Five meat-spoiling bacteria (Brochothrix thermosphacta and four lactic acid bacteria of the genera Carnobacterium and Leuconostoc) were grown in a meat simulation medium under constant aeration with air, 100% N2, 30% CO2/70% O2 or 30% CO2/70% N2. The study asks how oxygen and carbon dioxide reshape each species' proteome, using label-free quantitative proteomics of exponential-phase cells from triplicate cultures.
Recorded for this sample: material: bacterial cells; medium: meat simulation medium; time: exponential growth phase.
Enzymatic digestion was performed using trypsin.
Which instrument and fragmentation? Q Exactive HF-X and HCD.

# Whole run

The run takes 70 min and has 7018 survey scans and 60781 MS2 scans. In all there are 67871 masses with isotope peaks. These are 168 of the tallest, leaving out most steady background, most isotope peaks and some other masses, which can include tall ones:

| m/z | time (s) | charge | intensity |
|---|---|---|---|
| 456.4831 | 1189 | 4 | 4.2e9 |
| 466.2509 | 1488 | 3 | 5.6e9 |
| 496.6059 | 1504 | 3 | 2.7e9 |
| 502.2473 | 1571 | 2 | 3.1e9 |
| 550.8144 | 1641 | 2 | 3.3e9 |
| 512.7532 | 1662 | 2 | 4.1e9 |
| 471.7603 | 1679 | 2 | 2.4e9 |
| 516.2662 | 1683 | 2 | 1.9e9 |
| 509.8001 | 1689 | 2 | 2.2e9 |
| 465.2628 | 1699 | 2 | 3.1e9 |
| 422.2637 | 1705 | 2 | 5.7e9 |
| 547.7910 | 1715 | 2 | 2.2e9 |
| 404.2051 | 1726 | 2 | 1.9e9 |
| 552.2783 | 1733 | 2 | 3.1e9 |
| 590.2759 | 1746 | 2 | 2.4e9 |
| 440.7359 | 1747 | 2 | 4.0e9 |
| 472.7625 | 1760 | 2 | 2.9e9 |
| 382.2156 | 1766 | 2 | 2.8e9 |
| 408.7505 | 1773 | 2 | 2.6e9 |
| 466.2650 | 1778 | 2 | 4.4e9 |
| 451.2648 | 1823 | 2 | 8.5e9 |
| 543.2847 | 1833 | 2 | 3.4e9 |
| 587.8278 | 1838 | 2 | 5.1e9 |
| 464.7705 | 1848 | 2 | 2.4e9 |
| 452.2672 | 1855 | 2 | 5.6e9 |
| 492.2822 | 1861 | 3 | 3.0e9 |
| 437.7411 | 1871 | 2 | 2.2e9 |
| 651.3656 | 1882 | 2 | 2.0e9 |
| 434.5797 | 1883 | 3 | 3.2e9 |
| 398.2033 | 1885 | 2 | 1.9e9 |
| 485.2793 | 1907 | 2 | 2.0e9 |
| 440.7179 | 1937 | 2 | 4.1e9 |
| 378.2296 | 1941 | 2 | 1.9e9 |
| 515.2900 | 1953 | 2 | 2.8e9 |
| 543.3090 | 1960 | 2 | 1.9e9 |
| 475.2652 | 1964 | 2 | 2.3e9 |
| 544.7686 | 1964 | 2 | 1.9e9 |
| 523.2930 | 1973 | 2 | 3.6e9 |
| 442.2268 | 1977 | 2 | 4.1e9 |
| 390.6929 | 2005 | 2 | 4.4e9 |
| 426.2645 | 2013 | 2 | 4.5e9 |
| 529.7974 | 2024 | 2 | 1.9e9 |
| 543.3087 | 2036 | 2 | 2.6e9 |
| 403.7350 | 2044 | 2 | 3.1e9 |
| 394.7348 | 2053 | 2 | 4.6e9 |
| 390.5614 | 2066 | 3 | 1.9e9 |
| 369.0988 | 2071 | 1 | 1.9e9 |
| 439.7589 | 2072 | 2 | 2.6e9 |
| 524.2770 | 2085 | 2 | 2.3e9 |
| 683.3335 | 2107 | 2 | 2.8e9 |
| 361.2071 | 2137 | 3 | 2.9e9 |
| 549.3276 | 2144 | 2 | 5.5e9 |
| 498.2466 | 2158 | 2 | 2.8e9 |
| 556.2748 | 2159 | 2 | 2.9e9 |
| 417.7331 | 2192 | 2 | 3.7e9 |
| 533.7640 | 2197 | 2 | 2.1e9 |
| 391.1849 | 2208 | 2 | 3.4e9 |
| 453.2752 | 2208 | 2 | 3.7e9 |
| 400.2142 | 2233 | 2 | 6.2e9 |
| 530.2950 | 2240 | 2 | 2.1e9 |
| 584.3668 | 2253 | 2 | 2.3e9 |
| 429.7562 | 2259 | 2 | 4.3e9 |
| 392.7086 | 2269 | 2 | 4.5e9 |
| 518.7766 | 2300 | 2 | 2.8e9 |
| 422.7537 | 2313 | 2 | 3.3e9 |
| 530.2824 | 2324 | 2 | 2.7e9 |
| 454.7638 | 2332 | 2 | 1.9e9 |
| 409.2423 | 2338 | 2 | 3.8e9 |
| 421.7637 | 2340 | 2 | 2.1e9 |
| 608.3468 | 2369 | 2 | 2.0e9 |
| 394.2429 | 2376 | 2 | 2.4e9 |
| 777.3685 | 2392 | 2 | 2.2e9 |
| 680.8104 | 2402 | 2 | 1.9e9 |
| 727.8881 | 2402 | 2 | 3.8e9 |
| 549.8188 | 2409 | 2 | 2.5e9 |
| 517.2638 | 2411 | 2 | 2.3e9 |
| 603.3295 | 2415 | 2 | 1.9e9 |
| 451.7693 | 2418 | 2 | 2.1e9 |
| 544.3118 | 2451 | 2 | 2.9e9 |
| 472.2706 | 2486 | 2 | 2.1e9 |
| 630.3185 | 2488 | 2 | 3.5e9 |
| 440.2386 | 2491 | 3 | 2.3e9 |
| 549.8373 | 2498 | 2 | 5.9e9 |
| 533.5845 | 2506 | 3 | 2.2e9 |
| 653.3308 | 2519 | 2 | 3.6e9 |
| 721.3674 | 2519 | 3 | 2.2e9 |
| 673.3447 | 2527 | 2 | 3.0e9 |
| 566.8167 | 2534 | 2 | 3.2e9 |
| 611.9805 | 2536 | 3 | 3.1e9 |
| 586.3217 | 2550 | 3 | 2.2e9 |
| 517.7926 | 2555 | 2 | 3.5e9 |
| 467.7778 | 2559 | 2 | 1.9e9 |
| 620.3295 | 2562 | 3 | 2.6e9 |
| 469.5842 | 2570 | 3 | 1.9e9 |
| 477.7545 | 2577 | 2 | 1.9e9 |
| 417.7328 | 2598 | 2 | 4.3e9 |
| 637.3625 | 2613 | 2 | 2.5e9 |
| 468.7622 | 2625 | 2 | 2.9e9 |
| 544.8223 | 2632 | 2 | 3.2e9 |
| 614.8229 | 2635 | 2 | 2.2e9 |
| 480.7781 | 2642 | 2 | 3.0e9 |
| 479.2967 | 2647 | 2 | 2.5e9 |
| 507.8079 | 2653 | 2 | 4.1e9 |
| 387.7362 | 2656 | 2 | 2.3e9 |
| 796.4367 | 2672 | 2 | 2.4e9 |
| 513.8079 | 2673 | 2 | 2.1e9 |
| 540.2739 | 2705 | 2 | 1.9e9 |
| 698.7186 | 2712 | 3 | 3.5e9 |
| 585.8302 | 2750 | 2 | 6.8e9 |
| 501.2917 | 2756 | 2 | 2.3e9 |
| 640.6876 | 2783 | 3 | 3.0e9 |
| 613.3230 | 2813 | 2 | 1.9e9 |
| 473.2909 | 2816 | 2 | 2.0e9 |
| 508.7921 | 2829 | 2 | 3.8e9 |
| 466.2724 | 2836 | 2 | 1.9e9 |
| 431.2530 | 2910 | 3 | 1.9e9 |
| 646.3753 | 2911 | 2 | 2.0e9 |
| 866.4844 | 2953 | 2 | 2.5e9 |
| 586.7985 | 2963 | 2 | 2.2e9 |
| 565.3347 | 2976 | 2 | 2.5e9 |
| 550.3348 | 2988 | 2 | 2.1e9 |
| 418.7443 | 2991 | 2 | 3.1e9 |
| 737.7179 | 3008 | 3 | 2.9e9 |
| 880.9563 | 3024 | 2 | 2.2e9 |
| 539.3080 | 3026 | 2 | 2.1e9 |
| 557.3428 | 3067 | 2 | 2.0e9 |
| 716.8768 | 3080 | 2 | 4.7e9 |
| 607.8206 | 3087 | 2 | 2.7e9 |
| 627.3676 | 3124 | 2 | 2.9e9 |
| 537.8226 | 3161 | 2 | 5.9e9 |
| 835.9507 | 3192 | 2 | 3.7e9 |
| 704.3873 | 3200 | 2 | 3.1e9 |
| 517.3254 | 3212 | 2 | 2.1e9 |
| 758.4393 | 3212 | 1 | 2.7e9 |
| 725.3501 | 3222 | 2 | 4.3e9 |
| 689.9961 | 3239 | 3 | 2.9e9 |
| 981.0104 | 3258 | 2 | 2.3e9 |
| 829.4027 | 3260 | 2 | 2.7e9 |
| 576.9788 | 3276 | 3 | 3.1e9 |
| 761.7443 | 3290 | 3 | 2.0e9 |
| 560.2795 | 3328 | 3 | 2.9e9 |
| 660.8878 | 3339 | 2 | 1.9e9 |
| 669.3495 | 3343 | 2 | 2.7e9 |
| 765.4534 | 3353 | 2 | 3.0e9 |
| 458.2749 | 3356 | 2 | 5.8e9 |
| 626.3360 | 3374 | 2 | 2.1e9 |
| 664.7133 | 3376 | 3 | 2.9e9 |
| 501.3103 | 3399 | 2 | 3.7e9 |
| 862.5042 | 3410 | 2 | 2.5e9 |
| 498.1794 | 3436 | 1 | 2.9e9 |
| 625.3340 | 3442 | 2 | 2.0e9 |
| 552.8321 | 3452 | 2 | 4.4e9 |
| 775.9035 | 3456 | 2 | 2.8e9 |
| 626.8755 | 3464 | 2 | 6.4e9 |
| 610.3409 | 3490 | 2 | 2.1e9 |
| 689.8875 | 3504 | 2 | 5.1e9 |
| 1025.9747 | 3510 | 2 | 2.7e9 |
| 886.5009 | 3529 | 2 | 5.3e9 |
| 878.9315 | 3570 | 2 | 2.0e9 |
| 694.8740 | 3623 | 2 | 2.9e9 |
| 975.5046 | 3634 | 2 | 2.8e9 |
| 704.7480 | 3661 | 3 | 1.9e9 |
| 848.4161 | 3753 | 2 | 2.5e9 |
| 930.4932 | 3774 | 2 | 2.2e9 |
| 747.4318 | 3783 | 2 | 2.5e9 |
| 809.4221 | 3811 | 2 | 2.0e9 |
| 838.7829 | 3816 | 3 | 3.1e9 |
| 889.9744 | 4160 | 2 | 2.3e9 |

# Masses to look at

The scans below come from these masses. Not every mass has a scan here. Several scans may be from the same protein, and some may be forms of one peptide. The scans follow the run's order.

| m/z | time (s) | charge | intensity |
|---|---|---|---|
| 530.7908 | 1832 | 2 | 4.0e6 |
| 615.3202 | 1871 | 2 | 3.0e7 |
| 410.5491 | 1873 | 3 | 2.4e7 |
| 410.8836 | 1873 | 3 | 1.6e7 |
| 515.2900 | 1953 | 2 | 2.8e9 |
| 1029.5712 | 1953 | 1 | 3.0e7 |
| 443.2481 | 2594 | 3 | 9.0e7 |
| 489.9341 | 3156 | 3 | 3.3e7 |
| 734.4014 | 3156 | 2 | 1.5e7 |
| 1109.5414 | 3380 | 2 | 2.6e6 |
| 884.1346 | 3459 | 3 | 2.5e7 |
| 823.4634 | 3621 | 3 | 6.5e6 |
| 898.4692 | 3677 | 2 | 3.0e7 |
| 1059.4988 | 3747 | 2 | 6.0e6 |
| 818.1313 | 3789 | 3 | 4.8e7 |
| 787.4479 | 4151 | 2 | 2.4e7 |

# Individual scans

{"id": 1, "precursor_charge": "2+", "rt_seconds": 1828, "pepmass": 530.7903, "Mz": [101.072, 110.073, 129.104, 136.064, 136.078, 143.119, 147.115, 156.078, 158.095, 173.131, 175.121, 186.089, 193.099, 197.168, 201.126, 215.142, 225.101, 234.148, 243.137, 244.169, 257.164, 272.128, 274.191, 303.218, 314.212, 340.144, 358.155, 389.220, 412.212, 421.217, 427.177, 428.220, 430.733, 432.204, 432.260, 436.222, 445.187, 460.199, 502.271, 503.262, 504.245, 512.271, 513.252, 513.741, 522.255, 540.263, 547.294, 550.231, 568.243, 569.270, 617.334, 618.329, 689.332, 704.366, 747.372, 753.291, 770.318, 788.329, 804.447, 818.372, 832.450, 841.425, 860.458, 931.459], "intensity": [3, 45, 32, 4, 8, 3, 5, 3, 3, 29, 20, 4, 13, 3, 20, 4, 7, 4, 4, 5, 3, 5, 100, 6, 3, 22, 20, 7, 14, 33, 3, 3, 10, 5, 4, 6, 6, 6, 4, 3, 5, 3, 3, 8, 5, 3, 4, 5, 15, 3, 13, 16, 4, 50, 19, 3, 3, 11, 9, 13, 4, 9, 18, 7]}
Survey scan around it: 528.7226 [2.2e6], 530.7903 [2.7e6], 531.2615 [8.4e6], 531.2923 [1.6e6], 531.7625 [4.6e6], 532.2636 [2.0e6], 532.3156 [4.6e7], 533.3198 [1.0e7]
Interpreted peaks:
y1 +R: 175.121
y2 +K: 303.218
y3 +E: 432.260
y4 +D: 547.294
y5 +A: 618.329
y6 +E: 747.372
y7 +L: 860.458
y7(2+): 430.733
b2 +SL: 201.126
b3 +L: 314.212
y1-NH3: 158.095
a2: 173.131
Best candidate: SLLEADEKR (99%)
Source protein: EAL domain-containing protein (C122C_1658, A0A9Q3XT00)
Apparently also in the isolation window: GYHSLDDVR (2+), giving y2 274.191, b3 358.155, y3 389.220, b4 445.187, y4 504.245, y5 617.334, y6 704.366, b7 788.329, y7 841.425

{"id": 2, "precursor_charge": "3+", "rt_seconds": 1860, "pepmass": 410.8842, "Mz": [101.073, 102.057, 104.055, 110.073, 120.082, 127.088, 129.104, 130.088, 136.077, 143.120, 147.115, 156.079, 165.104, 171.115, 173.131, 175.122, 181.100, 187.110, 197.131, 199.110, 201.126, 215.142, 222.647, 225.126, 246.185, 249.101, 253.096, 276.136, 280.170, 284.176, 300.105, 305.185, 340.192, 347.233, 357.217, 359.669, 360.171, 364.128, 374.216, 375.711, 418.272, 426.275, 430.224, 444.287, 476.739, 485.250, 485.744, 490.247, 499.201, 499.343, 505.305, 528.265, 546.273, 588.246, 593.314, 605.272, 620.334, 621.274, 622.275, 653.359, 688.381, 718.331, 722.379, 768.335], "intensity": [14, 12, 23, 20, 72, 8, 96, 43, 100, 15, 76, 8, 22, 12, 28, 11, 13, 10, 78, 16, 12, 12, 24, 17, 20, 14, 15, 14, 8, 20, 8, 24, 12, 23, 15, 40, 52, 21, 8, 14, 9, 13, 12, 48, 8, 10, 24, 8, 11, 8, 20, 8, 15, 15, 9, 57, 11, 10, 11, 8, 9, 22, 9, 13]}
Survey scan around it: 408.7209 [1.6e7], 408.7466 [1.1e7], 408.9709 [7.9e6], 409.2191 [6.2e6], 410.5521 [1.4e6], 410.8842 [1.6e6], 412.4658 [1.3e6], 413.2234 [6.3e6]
Interpreted peaks:
y1 +K: 147.115
y2 +V: 246.185
y3 +T: 347.233
y4 +P: 444.287
y4(2+): 222.647
y6 +DY: 722.379
y7(2+) +H: 430.224
y1-H2O: 129.104
y1-NH3: 130.088
y4-H2O: 426.275
y8-H2O(2+): 485.250
y8-NH3(2+): 485.744
b2-H2O: 225.126
b4-H2O: 490.247
b5-H2O: 605.272
b6-H2O: 768.335
a1: 102.057
a2: 215.142
imm Q: 101.073
imm H: 110.073
imm Y: 136.077
Best candidate: ELQHDYPTVK with an M+1 precursor (99%)
Source protein: DegV family protein (KII88_00495, A0AB35FX87)

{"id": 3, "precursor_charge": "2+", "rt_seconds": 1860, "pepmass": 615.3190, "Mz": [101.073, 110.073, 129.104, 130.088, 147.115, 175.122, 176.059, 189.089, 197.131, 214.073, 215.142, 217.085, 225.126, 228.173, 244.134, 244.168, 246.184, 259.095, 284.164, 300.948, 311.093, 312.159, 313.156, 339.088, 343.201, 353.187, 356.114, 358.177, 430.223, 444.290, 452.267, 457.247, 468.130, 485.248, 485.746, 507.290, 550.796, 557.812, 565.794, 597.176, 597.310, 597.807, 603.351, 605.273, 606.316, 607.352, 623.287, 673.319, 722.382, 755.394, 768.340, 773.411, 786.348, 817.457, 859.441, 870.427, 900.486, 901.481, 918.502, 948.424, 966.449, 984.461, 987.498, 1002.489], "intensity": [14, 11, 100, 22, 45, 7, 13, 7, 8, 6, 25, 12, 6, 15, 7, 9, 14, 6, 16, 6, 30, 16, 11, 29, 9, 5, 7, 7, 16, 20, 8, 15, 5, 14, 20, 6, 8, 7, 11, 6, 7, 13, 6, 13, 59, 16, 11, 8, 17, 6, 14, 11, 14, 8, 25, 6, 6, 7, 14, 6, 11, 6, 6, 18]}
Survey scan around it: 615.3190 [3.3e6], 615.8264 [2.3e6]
Interpreted peaks:
y1 +K: 147.115
y2 +V: 246.184
y4 +PT: 444.290
y5 +Y: 607.352
y6 +D: 722.382
y7 +H: 859.441
y7(2+): 430.223
y8 +Q: 987.498
y9(2+) +L: 550.796
b5: 623.287
b6 +Y: 786.348
b8 +PT: 984.461
y1-H2O: 129.104
y1-NH3: 130.088
y2-H2O: 228.173
y8-H2O(2+): 485.248
y8-NH3(2+): 485.746
b2-H2O: 225.126
b3-H2O: 353.187
b5-H2O: 605.273
b6-H2O: 768.340
b8-H2O: 966.449
a2: 215.142
a3: 343.201
parent-H2O(2+): 606.316
imm Q: 101.073
imm H: 110.073
Best candidate: ELQHDYPTVK (99%)
Source protein: DegV family protein (KII88_00495, A0AB35FX87)

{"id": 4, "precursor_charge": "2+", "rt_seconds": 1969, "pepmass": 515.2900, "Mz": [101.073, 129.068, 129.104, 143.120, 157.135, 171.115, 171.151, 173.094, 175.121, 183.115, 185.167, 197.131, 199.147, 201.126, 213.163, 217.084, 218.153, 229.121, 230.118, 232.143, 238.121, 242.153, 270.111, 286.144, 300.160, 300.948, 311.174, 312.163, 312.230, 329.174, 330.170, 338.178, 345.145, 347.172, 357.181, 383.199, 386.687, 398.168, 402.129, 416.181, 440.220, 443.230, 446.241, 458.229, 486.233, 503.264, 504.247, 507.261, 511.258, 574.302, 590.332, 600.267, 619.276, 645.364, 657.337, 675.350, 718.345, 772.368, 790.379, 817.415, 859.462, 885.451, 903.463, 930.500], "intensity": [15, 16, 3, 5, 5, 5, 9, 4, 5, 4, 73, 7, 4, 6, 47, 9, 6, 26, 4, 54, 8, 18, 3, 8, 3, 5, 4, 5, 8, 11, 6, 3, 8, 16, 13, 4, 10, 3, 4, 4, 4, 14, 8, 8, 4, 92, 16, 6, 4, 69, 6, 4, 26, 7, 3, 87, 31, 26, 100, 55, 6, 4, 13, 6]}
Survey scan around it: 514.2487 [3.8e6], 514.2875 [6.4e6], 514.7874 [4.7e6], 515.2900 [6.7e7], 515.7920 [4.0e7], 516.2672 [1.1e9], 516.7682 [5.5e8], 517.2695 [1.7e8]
Interpreted peaks:
y2 +AK: 218.153
y5 +GND: 504.247
y6 +D: 619.276
y7 +V: 718.345
y8 +V: 817.415
y9 +I: 930.500
b2 +VI: 213.163
b3 +V: 312.230
y1-H2O: 129.104
y2-NH3: 201.126
y5-H2O: 486.233
a2: 185.167
internal DGND: 402.129
Best candidate: VIVVDGNDAK (99%)
Source protein: DegV family protein (KII88_00495, A0AB35FX87)
Apparently also in the isolation window: GALDTAGVDGR (2+), giving b2 129.068, y1 175.121, y2 232.143, b3 242.153, y3 347.172, b4 357.181, y4 446.241, b5 458.229, y5 503.264, y6 574.302, y7 675.350, y8 790.379, y9 903.463

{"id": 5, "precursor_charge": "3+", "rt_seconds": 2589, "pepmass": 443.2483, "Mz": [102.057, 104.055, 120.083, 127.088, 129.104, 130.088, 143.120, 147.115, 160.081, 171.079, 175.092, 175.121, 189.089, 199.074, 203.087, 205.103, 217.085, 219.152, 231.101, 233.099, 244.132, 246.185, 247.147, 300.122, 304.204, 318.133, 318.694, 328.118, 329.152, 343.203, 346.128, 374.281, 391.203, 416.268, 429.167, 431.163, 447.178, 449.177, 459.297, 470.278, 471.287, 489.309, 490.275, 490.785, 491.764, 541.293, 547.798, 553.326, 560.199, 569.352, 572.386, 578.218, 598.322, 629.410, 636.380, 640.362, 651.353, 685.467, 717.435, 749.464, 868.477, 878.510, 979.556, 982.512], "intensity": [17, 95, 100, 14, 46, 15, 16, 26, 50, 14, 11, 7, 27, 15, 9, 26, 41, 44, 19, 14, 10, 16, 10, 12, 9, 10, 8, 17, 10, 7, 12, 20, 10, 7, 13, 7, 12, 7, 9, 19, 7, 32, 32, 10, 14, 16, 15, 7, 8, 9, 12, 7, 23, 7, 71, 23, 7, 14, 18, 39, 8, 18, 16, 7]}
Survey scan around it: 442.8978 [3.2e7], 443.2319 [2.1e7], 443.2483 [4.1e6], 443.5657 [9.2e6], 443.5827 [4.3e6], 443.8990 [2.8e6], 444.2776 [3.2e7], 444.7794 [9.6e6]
Interpreted peaks:
y1 +R: 175.121
y3 +LQ: 416.268
y4 +H: 553.326
y5 +S: 640.362
y7 +DI: 868.477
y8 +N: 982.512
y8(2+): 491.764
y9(2+) +V: 541.293
b2 +FV: 247.147
a2: 219.152
imm F: 120.083
Best candidate: FVVNDISHLQR (99%)
Source protein: DegV family protein (KII88_00495, A0AB35FX87)
Apparently also in the isolation window: MTDTEIFDKVK (3+), giving y1 147.115, b2 233.099, y2 246.185, y3 374.281, b4 449.177, y4 489.309, b5 578.218, y5 636.380, y6 749.464, y7 878.510, y8 979.556

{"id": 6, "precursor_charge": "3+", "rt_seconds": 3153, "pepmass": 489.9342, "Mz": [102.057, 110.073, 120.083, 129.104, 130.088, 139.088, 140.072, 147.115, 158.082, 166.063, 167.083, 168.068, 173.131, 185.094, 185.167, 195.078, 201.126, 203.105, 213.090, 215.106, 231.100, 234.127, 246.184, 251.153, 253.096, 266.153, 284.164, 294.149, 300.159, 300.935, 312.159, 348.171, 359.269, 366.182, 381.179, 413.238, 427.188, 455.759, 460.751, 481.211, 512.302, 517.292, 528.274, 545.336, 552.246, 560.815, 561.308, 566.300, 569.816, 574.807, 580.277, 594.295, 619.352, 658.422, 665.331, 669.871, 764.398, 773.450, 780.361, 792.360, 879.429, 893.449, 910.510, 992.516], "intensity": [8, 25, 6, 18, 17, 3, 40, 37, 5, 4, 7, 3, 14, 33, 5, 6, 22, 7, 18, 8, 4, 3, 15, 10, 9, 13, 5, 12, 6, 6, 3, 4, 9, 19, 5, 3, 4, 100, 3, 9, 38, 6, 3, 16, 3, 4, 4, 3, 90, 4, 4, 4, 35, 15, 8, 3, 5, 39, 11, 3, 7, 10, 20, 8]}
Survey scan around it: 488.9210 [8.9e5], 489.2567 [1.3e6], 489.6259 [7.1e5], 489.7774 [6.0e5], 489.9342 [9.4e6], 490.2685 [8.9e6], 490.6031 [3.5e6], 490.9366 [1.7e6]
Interpreted peaks:
y1 +K: 147.115
y2 +V: 246.184
y3 +L: 359.269
y5 +GE: 545.336
y6 +L: 658.422
y7 +D: 773.450
y8 +H: 910.510
y8(2+): 455.759
y9(2+) +I: 512.302
y10(2+) +D: 569.816
y11(2+) +V: 619.352
y11(3+): 413.238
y12(2+) +T: 669.871
b2 +ET: 231.100
y1-H2O: 129.104
y1-NH3: 130.088
y10-H2O(2+): 560.815
y10-NH3(2+): 561.308
b2-H2O: 213.090
b3-H2O: 312.159
b4-H2O: 427.188
b7-H2O: 792.360
a1: 102.057
a2: 203.105
internal TV-CO: 173.131
internal TV: 201.126
internal VD: 215.106
internal IH: 251.153
internal HD: 253.096
internal LGE: 300.159
internal DIH: 366.182
internal DIHD: 481.211
imm H: 110.073
Best candidate: ETVDIHDLGELVK (99%)
Source protein: DegV family protein (KII88_00495, A0AB35FX87)

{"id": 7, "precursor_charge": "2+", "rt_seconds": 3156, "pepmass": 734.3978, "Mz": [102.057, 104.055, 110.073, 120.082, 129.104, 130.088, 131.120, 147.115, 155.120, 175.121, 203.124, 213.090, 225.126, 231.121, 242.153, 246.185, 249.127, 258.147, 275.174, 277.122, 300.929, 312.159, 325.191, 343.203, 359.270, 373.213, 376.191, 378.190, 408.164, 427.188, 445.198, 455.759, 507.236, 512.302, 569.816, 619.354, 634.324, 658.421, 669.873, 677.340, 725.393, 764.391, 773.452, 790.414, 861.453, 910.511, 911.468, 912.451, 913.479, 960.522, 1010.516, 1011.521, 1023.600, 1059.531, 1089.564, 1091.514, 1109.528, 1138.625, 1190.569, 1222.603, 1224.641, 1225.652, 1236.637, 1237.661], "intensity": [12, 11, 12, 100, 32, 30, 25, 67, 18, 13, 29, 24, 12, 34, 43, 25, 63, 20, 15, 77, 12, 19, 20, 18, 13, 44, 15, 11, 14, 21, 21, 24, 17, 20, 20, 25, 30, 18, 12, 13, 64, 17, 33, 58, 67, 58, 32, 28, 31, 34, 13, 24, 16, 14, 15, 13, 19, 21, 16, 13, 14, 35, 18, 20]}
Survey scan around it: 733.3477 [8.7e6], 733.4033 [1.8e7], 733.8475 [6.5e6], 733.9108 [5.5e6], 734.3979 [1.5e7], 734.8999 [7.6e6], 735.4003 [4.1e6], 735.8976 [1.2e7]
Same neutral mass as scan 6, in a different charge state and at about the same time. Shared peaks include scan 6's y6, y7, y8, y8(2+), y9(2+), y10(2+), y11(2+) and y12(2+).
Interpreted peaks:
y1 +K: 147.115
y2 +V: 246.185
y3 +L: 359.270
y6 +LGE: 658.421
y7 +D: 773.452
y8 +H: 910.511
y8(2+): 455.759
y9 +I: 1023.600
y9(2+): 512.302
y10 +D: 1138.625
y10(2+): 569.816
y11(2+) +V: 619.354
y12(2+) +T: 669.873
b4: 445.198
b10: 1109.528
b11 +L: 1222.603
y1-H2O: 129.104
y1-NH3: 130.088
b2-H2O: 213.090
b3-H2O: 312.159
b4-H2O: 427.188
b6-H2O: 677.340
b10-H2O: 1091.514
a1: 102.057
parent-H2O(2+): 725.393
imm H: 110.073
Best candidate: ETVDIHDLGELVK (99%)
Source protein: DegV family protein (KII88_00495, A0AB35FX87)
Apparently also in the isolation window: VMFEVAGVSEATAR (2+), giving y1 175.121, b2 231.121, b3 378.190, b4 507.236, y6 634.324, y8 790.414, y9 861.453, y10 960.522, y11 1089.564, y12 1236.637

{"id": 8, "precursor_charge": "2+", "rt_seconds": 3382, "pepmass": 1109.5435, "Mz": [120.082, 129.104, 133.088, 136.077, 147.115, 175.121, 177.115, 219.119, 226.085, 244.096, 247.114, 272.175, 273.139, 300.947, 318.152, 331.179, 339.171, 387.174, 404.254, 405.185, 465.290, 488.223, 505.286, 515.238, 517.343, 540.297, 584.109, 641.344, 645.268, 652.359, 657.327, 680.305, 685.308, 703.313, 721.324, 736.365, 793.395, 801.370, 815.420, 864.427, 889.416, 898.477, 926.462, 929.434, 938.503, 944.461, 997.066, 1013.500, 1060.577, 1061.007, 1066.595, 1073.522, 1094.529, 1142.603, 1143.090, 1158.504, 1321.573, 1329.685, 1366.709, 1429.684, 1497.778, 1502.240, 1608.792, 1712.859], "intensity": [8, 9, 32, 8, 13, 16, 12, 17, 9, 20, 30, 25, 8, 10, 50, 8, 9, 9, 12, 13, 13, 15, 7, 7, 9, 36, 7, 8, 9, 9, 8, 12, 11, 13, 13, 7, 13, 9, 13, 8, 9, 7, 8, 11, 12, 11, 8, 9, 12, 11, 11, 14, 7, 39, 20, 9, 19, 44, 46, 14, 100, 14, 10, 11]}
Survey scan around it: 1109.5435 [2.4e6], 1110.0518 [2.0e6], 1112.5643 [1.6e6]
Interpreted peaks:
y1 +K: 147.115
y4 +SVA: 404.254
y5 +L: 517.343
y9: 1060.577
y12 +PGD: 1329.685
y14 +PA: 1497.778
y16 +SQ: 1712.859
b2 +M[+15.9949]V: 247.114
b3 +A: 318.152
b4 +S: 405.185
b7 +TSQ: 721.324
b9 +PA: 889.416
y1-H2O: 129.104
y15-NH3: 1608.792
b4-H2O: 387.174
b5-H2O: 488.223
b7-CH4SO: 657.327
b7-H2O: 703.313
b12-CH4SO: 1094.529
a2: 219.119
Best candidate: M[+15.9949]VASTSQPAPGDWEEVLSVAK (90%)
Source protein: DegV family protein (KII88_00495, A0AB35FX87)

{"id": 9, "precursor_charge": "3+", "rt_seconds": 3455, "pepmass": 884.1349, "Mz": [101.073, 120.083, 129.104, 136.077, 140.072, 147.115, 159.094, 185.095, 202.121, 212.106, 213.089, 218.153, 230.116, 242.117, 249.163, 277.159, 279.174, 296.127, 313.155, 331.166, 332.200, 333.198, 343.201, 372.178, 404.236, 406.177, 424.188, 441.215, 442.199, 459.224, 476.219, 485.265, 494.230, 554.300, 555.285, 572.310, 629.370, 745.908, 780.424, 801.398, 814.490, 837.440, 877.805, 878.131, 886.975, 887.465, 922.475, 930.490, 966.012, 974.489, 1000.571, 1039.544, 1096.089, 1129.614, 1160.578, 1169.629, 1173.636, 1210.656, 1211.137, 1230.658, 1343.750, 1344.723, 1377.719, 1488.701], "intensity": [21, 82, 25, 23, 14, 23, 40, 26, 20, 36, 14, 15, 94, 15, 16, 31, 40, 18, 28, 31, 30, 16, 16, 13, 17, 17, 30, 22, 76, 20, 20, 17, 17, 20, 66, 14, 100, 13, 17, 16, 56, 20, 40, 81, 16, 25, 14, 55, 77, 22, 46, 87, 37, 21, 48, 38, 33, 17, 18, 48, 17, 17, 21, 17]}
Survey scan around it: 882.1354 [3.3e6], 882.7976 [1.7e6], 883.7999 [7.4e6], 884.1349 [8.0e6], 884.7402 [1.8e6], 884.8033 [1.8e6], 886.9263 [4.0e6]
Interpreted peaks: none
Best candidate: none found

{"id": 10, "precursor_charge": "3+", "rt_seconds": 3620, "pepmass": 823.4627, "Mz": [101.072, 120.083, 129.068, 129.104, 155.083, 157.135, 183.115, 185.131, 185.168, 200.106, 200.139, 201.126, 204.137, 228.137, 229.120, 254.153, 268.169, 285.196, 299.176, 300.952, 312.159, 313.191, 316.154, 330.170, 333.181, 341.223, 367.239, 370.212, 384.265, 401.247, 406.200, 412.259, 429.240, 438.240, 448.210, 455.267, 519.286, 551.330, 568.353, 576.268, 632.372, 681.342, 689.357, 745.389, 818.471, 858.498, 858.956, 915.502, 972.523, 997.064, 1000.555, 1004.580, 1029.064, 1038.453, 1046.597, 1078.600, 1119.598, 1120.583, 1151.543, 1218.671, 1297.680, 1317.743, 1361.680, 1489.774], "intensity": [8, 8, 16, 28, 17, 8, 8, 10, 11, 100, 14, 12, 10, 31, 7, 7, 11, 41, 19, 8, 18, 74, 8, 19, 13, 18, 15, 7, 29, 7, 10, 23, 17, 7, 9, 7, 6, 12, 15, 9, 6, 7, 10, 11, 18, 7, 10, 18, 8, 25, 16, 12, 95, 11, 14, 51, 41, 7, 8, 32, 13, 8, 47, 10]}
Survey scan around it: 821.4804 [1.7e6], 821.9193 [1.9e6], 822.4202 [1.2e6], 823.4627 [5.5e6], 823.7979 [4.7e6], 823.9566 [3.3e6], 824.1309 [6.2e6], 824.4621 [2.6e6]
Interpreted peaks:
y2 +GK: 204.137
y3 +E: 333.181
y4 +D: 448.210
y5 +Q: 576.268
y6 +I: 689.357
y9 +SM[+15.9949]D: 1038.453
y10 +L: 1151.543
y12 +PI: 1361.680
y12(2+): 681.342
y13 +K: 1489.774
y13(2+): 745.389
y15(2+) +NI: 858.956
y16(2+) +L: 915.502
y18(2+) +GL: 1000.555
y19(2+) +G: 1029.064
y20(2+) +V: 1078.600
b2 +GA: 129.068
b3 +A: 200.106
b4 +L: 313.191
b5 +V: 412.259
y1-H2O: 129.104
y3-NH3: 316.154
y12-CH4SO: 1297.680
y19-CH4SO(2+): 997.064
y20-CH4SO(2+): 1046.597
a2: 101.072
a4: 285.196
a5: 384.265
internal AL-CO: 157.135
internal AL: 185.131
internal LN: 228.137
internal DI: 229.120
internal LLN: 341.223
Best candidate: GAALVGGLLNIKPILSM[+15.9949]DIQDEGK (99%)
Source protein: DegV family protein (KII88_00495, A0AB35FX87)
Apparently also in the isolation window: LSEVVDSVSVLLSGDK (2+), giving b2 201.126, b3 330.170, y4 406.200, b4 429.240, y5 519.286, y6 632.372, y8 818.471, y10 1004.580, y11 1119.598, y12 1218.671, y13 1317.743

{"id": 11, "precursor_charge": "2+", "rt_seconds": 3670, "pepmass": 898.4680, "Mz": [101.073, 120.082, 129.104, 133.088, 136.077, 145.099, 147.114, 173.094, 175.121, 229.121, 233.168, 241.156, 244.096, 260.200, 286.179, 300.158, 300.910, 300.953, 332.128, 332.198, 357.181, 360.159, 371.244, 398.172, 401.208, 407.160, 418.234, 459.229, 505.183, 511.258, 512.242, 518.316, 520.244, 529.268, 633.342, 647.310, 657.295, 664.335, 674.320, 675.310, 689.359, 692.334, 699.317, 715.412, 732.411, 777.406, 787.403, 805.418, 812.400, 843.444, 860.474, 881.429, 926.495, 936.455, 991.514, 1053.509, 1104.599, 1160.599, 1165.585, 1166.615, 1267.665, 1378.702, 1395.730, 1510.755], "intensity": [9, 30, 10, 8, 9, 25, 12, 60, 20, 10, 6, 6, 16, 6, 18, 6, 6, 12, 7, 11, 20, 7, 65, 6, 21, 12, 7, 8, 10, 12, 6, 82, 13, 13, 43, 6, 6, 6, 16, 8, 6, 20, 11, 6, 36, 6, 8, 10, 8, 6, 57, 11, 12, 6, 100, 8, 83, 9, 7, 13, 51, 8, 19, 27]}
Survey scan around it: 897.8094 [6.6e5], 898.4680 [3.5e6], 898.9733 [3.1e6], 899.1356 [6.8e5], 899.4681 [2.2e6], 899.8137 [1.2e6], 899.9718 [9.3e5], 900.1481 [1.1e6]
Interpreted peaks:
y1 +R: 175.121
y3 +PV: 371.244
y4 +F: 518.316
y5 +D: 633.342
y6 +V: 732.411
y7 +Q: 860.474
y8 +M: 991.514
y9 +L: 1104.599
y10 +Y: 1267.665
y11 +Q: 1395.730
y12 +D: 1510.755
b2 +TA: 173.094
b3 +L: 286.179
b4 +D: 401.208
b5 +Q: 529.268
b6 +Y: 692.334
b7 +L: 805.418
b8 +M: 936.455
y7-NH3: 843.444
y11-NH3: 1378.702
y11-H2O(2+): 689.359
b5-H2O: 511.258
b5-NH3: 512.242
b6-H2O: 674.320
b6-NH3: 675.310
b7-H2O: 787.403
a2: 145.099
a6: 664.335
internal LD: 229.121
internal DQ: 244.096
internal ALD: 300.158
internal LDQ: 357.181
internal DFP: 360.159
internal DQY: 407.160
internal VDFP: 459.229
internal LDQY: 520.244
imm Q: 101.073
imm F: 120.082
imm Y: 136.077
Best candidate: TALDQYLMQVDFPVR (99%)
Source protein: DegV family protein (KII88_00495, A0AB35FX87)

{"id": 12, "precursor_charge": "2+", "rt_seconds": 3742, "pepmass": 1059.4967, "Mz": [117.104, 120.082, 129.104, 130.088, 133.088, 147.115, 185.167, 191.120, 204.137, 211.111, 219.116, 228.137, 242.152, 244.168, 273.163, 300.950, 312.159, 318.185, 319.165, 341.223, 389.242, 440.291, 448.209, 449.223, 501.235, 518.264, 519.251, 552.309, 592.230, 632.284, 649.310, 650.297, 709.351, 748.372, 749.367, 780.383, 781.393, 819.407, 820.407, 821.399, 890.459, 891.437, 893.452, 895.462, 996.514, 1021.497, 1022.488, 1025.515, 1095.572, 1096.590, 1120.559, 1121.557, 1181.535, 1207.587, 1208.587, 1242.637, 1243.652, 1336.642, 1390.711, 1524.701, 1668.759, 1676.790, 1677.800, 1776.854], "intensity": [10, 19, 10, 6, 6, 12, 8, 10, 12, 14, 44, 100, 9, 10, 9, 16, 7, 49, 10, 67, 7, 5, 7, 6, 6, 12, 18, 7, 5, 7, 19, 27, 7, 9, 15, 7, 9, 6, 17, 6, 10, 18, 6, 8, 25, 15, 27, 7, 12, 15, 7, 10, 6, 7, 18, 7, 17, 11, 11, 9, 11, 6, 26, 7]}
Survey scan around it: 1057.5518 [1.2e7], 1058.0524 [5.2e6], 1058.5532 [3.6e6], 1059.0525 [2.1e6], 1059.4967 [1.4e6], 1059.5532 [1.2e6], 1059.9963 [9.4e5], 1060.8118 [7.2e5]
Interpreted peaks:
y1 +K: 147.115
y2 +G: 204.137
y3 +N[+0.9840]: 319.165
y4 +E: 448.209
y5 +A: 519.251
y7 +VM: 749.367
y8 +A: 820.407
y9 +A: 891.437
y10 +M: 1022.488
y11 +V: 1121.557
y12 +S: 1208.587
y13 +Q: 1336.642
y15 +GM: 1524.701
y17 +GS: 1668.759
b2 +FA: 219.116
b3 +V: 318.185
b4 +M: 449.223
b7 +GSG: 650.297
y1-H2O: 129.104
y1-NH3: 130.088
y5-H2O: 501.235
a2: 191.120
internal AAV: 242.152
imm F: 120.082
Best candidate: FAVMGSGMQSVMAAVMAEN[+0.9840]GK with an M+1 precursor (90%)
Source protein: DegV family protein (KII88_00495, A0AB35FX87)

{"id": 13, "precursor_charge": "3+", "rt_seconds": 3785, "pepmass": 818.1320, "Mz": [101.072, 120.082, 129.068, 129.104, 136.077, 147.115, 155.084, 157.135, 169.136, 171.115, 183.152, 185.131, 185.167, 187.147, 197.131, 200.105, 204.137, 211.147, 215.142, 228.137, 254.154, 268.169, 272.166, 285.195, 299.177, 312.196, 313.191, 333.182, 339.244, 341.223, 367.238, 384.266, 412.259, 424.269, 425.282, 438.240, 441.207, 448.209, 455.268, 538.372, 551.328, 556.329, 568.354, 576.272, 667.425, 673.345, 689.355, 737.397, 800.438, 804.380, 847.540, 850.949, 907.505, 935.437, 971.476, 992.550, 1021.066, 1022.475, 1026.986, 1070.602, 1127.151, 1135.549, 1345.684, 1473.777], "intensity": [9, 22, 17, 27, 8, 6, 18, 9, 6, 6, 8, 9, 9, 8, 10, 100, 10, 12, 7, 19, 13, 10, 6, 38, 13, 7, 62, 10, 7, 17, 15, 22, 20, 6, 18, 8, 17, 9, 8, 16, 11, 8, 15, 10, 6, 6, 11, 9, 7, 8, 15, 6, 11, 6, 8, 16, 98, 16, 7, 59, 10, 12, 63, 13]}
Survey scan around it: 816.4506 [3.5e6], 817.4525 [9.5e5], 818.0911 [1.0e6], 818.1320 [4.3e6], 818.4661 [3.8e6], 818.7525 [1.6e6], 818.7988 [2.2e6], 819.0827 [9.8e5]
Relative to scan 10, the neutral mass is about 15.99 Da lighter. Shared peaks include scan 10's b3, b4, b5, y2, y3, y4, y5 and y6. Shifted by that mass, divided by the ion's charge: that scan's y10 to 1135.549, y12 to 1345.684, y12(2+) to 673.345, y13 to 1473.777, y13(2+) to 737.397.
Interpreted peaks:
y1 +K: 147.115
y2 +G: 204.137
y3 +E: 333.182
y4 +D: 448.209
y5 +Q: 576.272
y6 +I: 689.355
y7 +D: 804.380
y8 +M: 935.437
y10 +LS: 1135.549
y12 +PI: 1345.684
y12(2+): 673.345
y13 +K: 1473.777
y13(2+): 737.397
y15(2+) +NI: 850.949
y16(2+) +L: 907.505
y18(2+) +GL: 992.550
y19(2+) +G: 1021.066
y20(2+) +V: 1070.602
y21(2+) +L: 1127.151
b2 +GA: 129.068
b3 +A: 200.105
b4 +L: 313.191
b5 +V: 412.259
y1-H2O: 129.104
a2: 101.072
a4: 285.195
a5: 384.266
internal AL-CO: 157.135
internal GL: 171.115
internal PI-CO: 183.152
internal AL: 185.131
internal PI: 211.147
internal LN: 228.137
internal IKP: 339.244
internal LLN: 341.223
Best candidate: GAALVGGLLNIKPILSMDIQDEGK (99%)
Source protein: DegV family protein (KII88_00495, A0AB35FX87)

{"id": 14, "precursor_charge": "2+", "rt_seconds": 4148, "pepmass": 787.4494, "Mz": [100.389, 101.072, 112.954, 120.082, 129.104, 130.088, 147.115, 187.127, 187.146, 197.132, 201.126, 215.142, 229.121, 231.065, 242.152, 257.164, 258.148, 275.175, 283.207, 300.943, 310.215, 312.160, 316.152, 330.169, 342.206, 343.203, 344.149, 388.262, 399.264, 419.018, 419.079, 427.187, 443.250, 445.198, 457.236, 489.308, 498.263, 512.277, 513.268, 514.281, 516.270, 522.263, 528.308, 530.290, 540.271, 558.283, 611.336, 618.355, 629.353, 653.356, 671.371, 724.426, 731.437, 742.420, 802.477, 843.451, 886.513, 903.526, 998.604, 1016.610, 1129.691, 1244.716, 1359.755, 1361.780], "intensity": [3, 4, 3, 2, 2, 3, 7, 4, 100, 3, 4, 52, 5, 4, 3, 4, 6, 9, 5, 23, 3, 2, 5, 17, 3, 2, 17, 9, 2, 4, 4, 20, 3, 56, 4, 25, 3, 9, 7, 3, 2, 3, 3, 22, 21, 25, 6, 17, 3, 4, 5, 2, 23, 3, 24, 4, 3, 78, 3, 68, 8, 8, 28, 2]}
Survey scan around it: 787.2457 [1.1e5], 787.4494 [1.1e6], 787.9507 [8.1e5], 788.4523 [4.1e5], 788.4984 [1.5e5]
Interpreted peaks:
y1 +K: 147.115
y2 +Q: 275.175
y3 +L: 388.262
y4 +T: 489.308
y5 +E: 618.355
y6 +L: 731.437
y7 +A: 802.477
y8 +T: 903.526
y9 +I: 1016.610
y10 +I: 1129.691
y11 +D: 1244.716
y12 +D: 1359.755
b2 +TL: 215.142
b3 +D: 330.169
b4 +D: 445.198
b5 +I: 558.283
b6 +I: 671.371
b8 +TA: 843.451
y1-H2O: 129.104
y1-NH3: 130.088
y2-H2O: 257.164
y2-NH3: 258.148
y9-H2O: 998.604
b2-H2O: 197.132
b3-H2O: 312.160
b4-H2O: 427.187
b5-H2O: 540.271
b6-H2O: 653.356
a2: 187.146
a5: 530.290
internal LD-CO: 201.126
internal LD: 229.121
internal DD: 231.065
internal LQ: 242.152
internal DII: 342.206
internal TLQ: 343.203
internal LDD: 344.149
internal IITA: 399.264
internal LDDI: 457.236
imm Q: 101.072
Best candidate: TLDDIITALETLQK (99%)
Source protein: DegV family protein (KII88_00495, A0AB35FX87)

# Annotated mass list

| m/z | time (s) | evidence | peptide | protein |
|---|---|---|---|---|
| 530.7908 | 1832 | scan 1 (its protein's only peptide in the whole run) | SLLEADEKR | EAL domain-containing protein (A0A9Q3XT00) (rests on one peptide) |
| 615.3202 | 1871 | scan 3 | ELQHDYPTVK | DegV family protein (A0AB35FX87) |
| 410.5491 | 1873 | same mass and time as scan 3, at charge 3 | ELQHDYPTVK | DegV family protein (A0AB35FX87) |
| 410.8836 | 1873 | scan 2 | ELQHDYPTVK with an M+1 precursor | DegV family protein (A0AB35FX87) |
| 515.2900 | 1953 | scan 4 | VIVVDGNDAK | DegV family protein (A0AB35FX87) |
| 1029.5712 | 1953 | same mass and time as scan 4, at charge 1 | VIVVDGNDAK | DegV family protein (A0AB35FX87) |
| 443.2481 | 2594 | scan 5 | FVVNDISHLQR | DegV family protein (A0AB35FX87) |
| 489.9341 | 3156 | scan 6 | ETVDIHDLGELVK | DegV family protein (A0AB35FX87) |
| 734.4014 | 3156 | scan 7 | ETVDIHDLGELVK | DegV family protein (A0AB35FX87) |
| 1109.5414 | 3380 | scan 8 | M[+15.9949]VASTSQPAPGDWEEVLSVAK | DegV family protein (A0AB35FX87) |
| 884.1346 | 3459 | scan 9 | no label | - |
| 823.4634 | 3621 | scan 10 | GAALVGGLLNIKPILSM[+15.9949]DIQDEGK | DegV family protein (A0AB35FX87) |
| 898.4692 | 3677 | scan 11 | TALDQYLMQVDFPVR | DegV family protein (A0AB35FX87) |
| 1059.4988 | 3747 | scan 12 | FAVMGSGMQSVMAAVMAEN[+0.9840]GK with an M+1 precursor | DegV family protein (A0AB35FX87) |
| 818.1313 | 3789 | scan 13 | GAALVGGLLNIKPILSMDIQDEGK | DegV family protein (A0AB35FX87) |
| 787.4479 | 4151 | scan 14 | TLDDIITALETLQK | DegV family protein (A0AB35FX87) |

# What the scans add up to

- Scans 2, 3, 4, 5, 6, 7, 8, 10, 11, 12, 13 and 14: 9 peptides of DegV family protein (KII88_00495, A0AB35FX87). These scans cover residues 40-52, 59-79, 122-156, 162-172, 179-202, 221-245 and 253-262 of its 293 residues.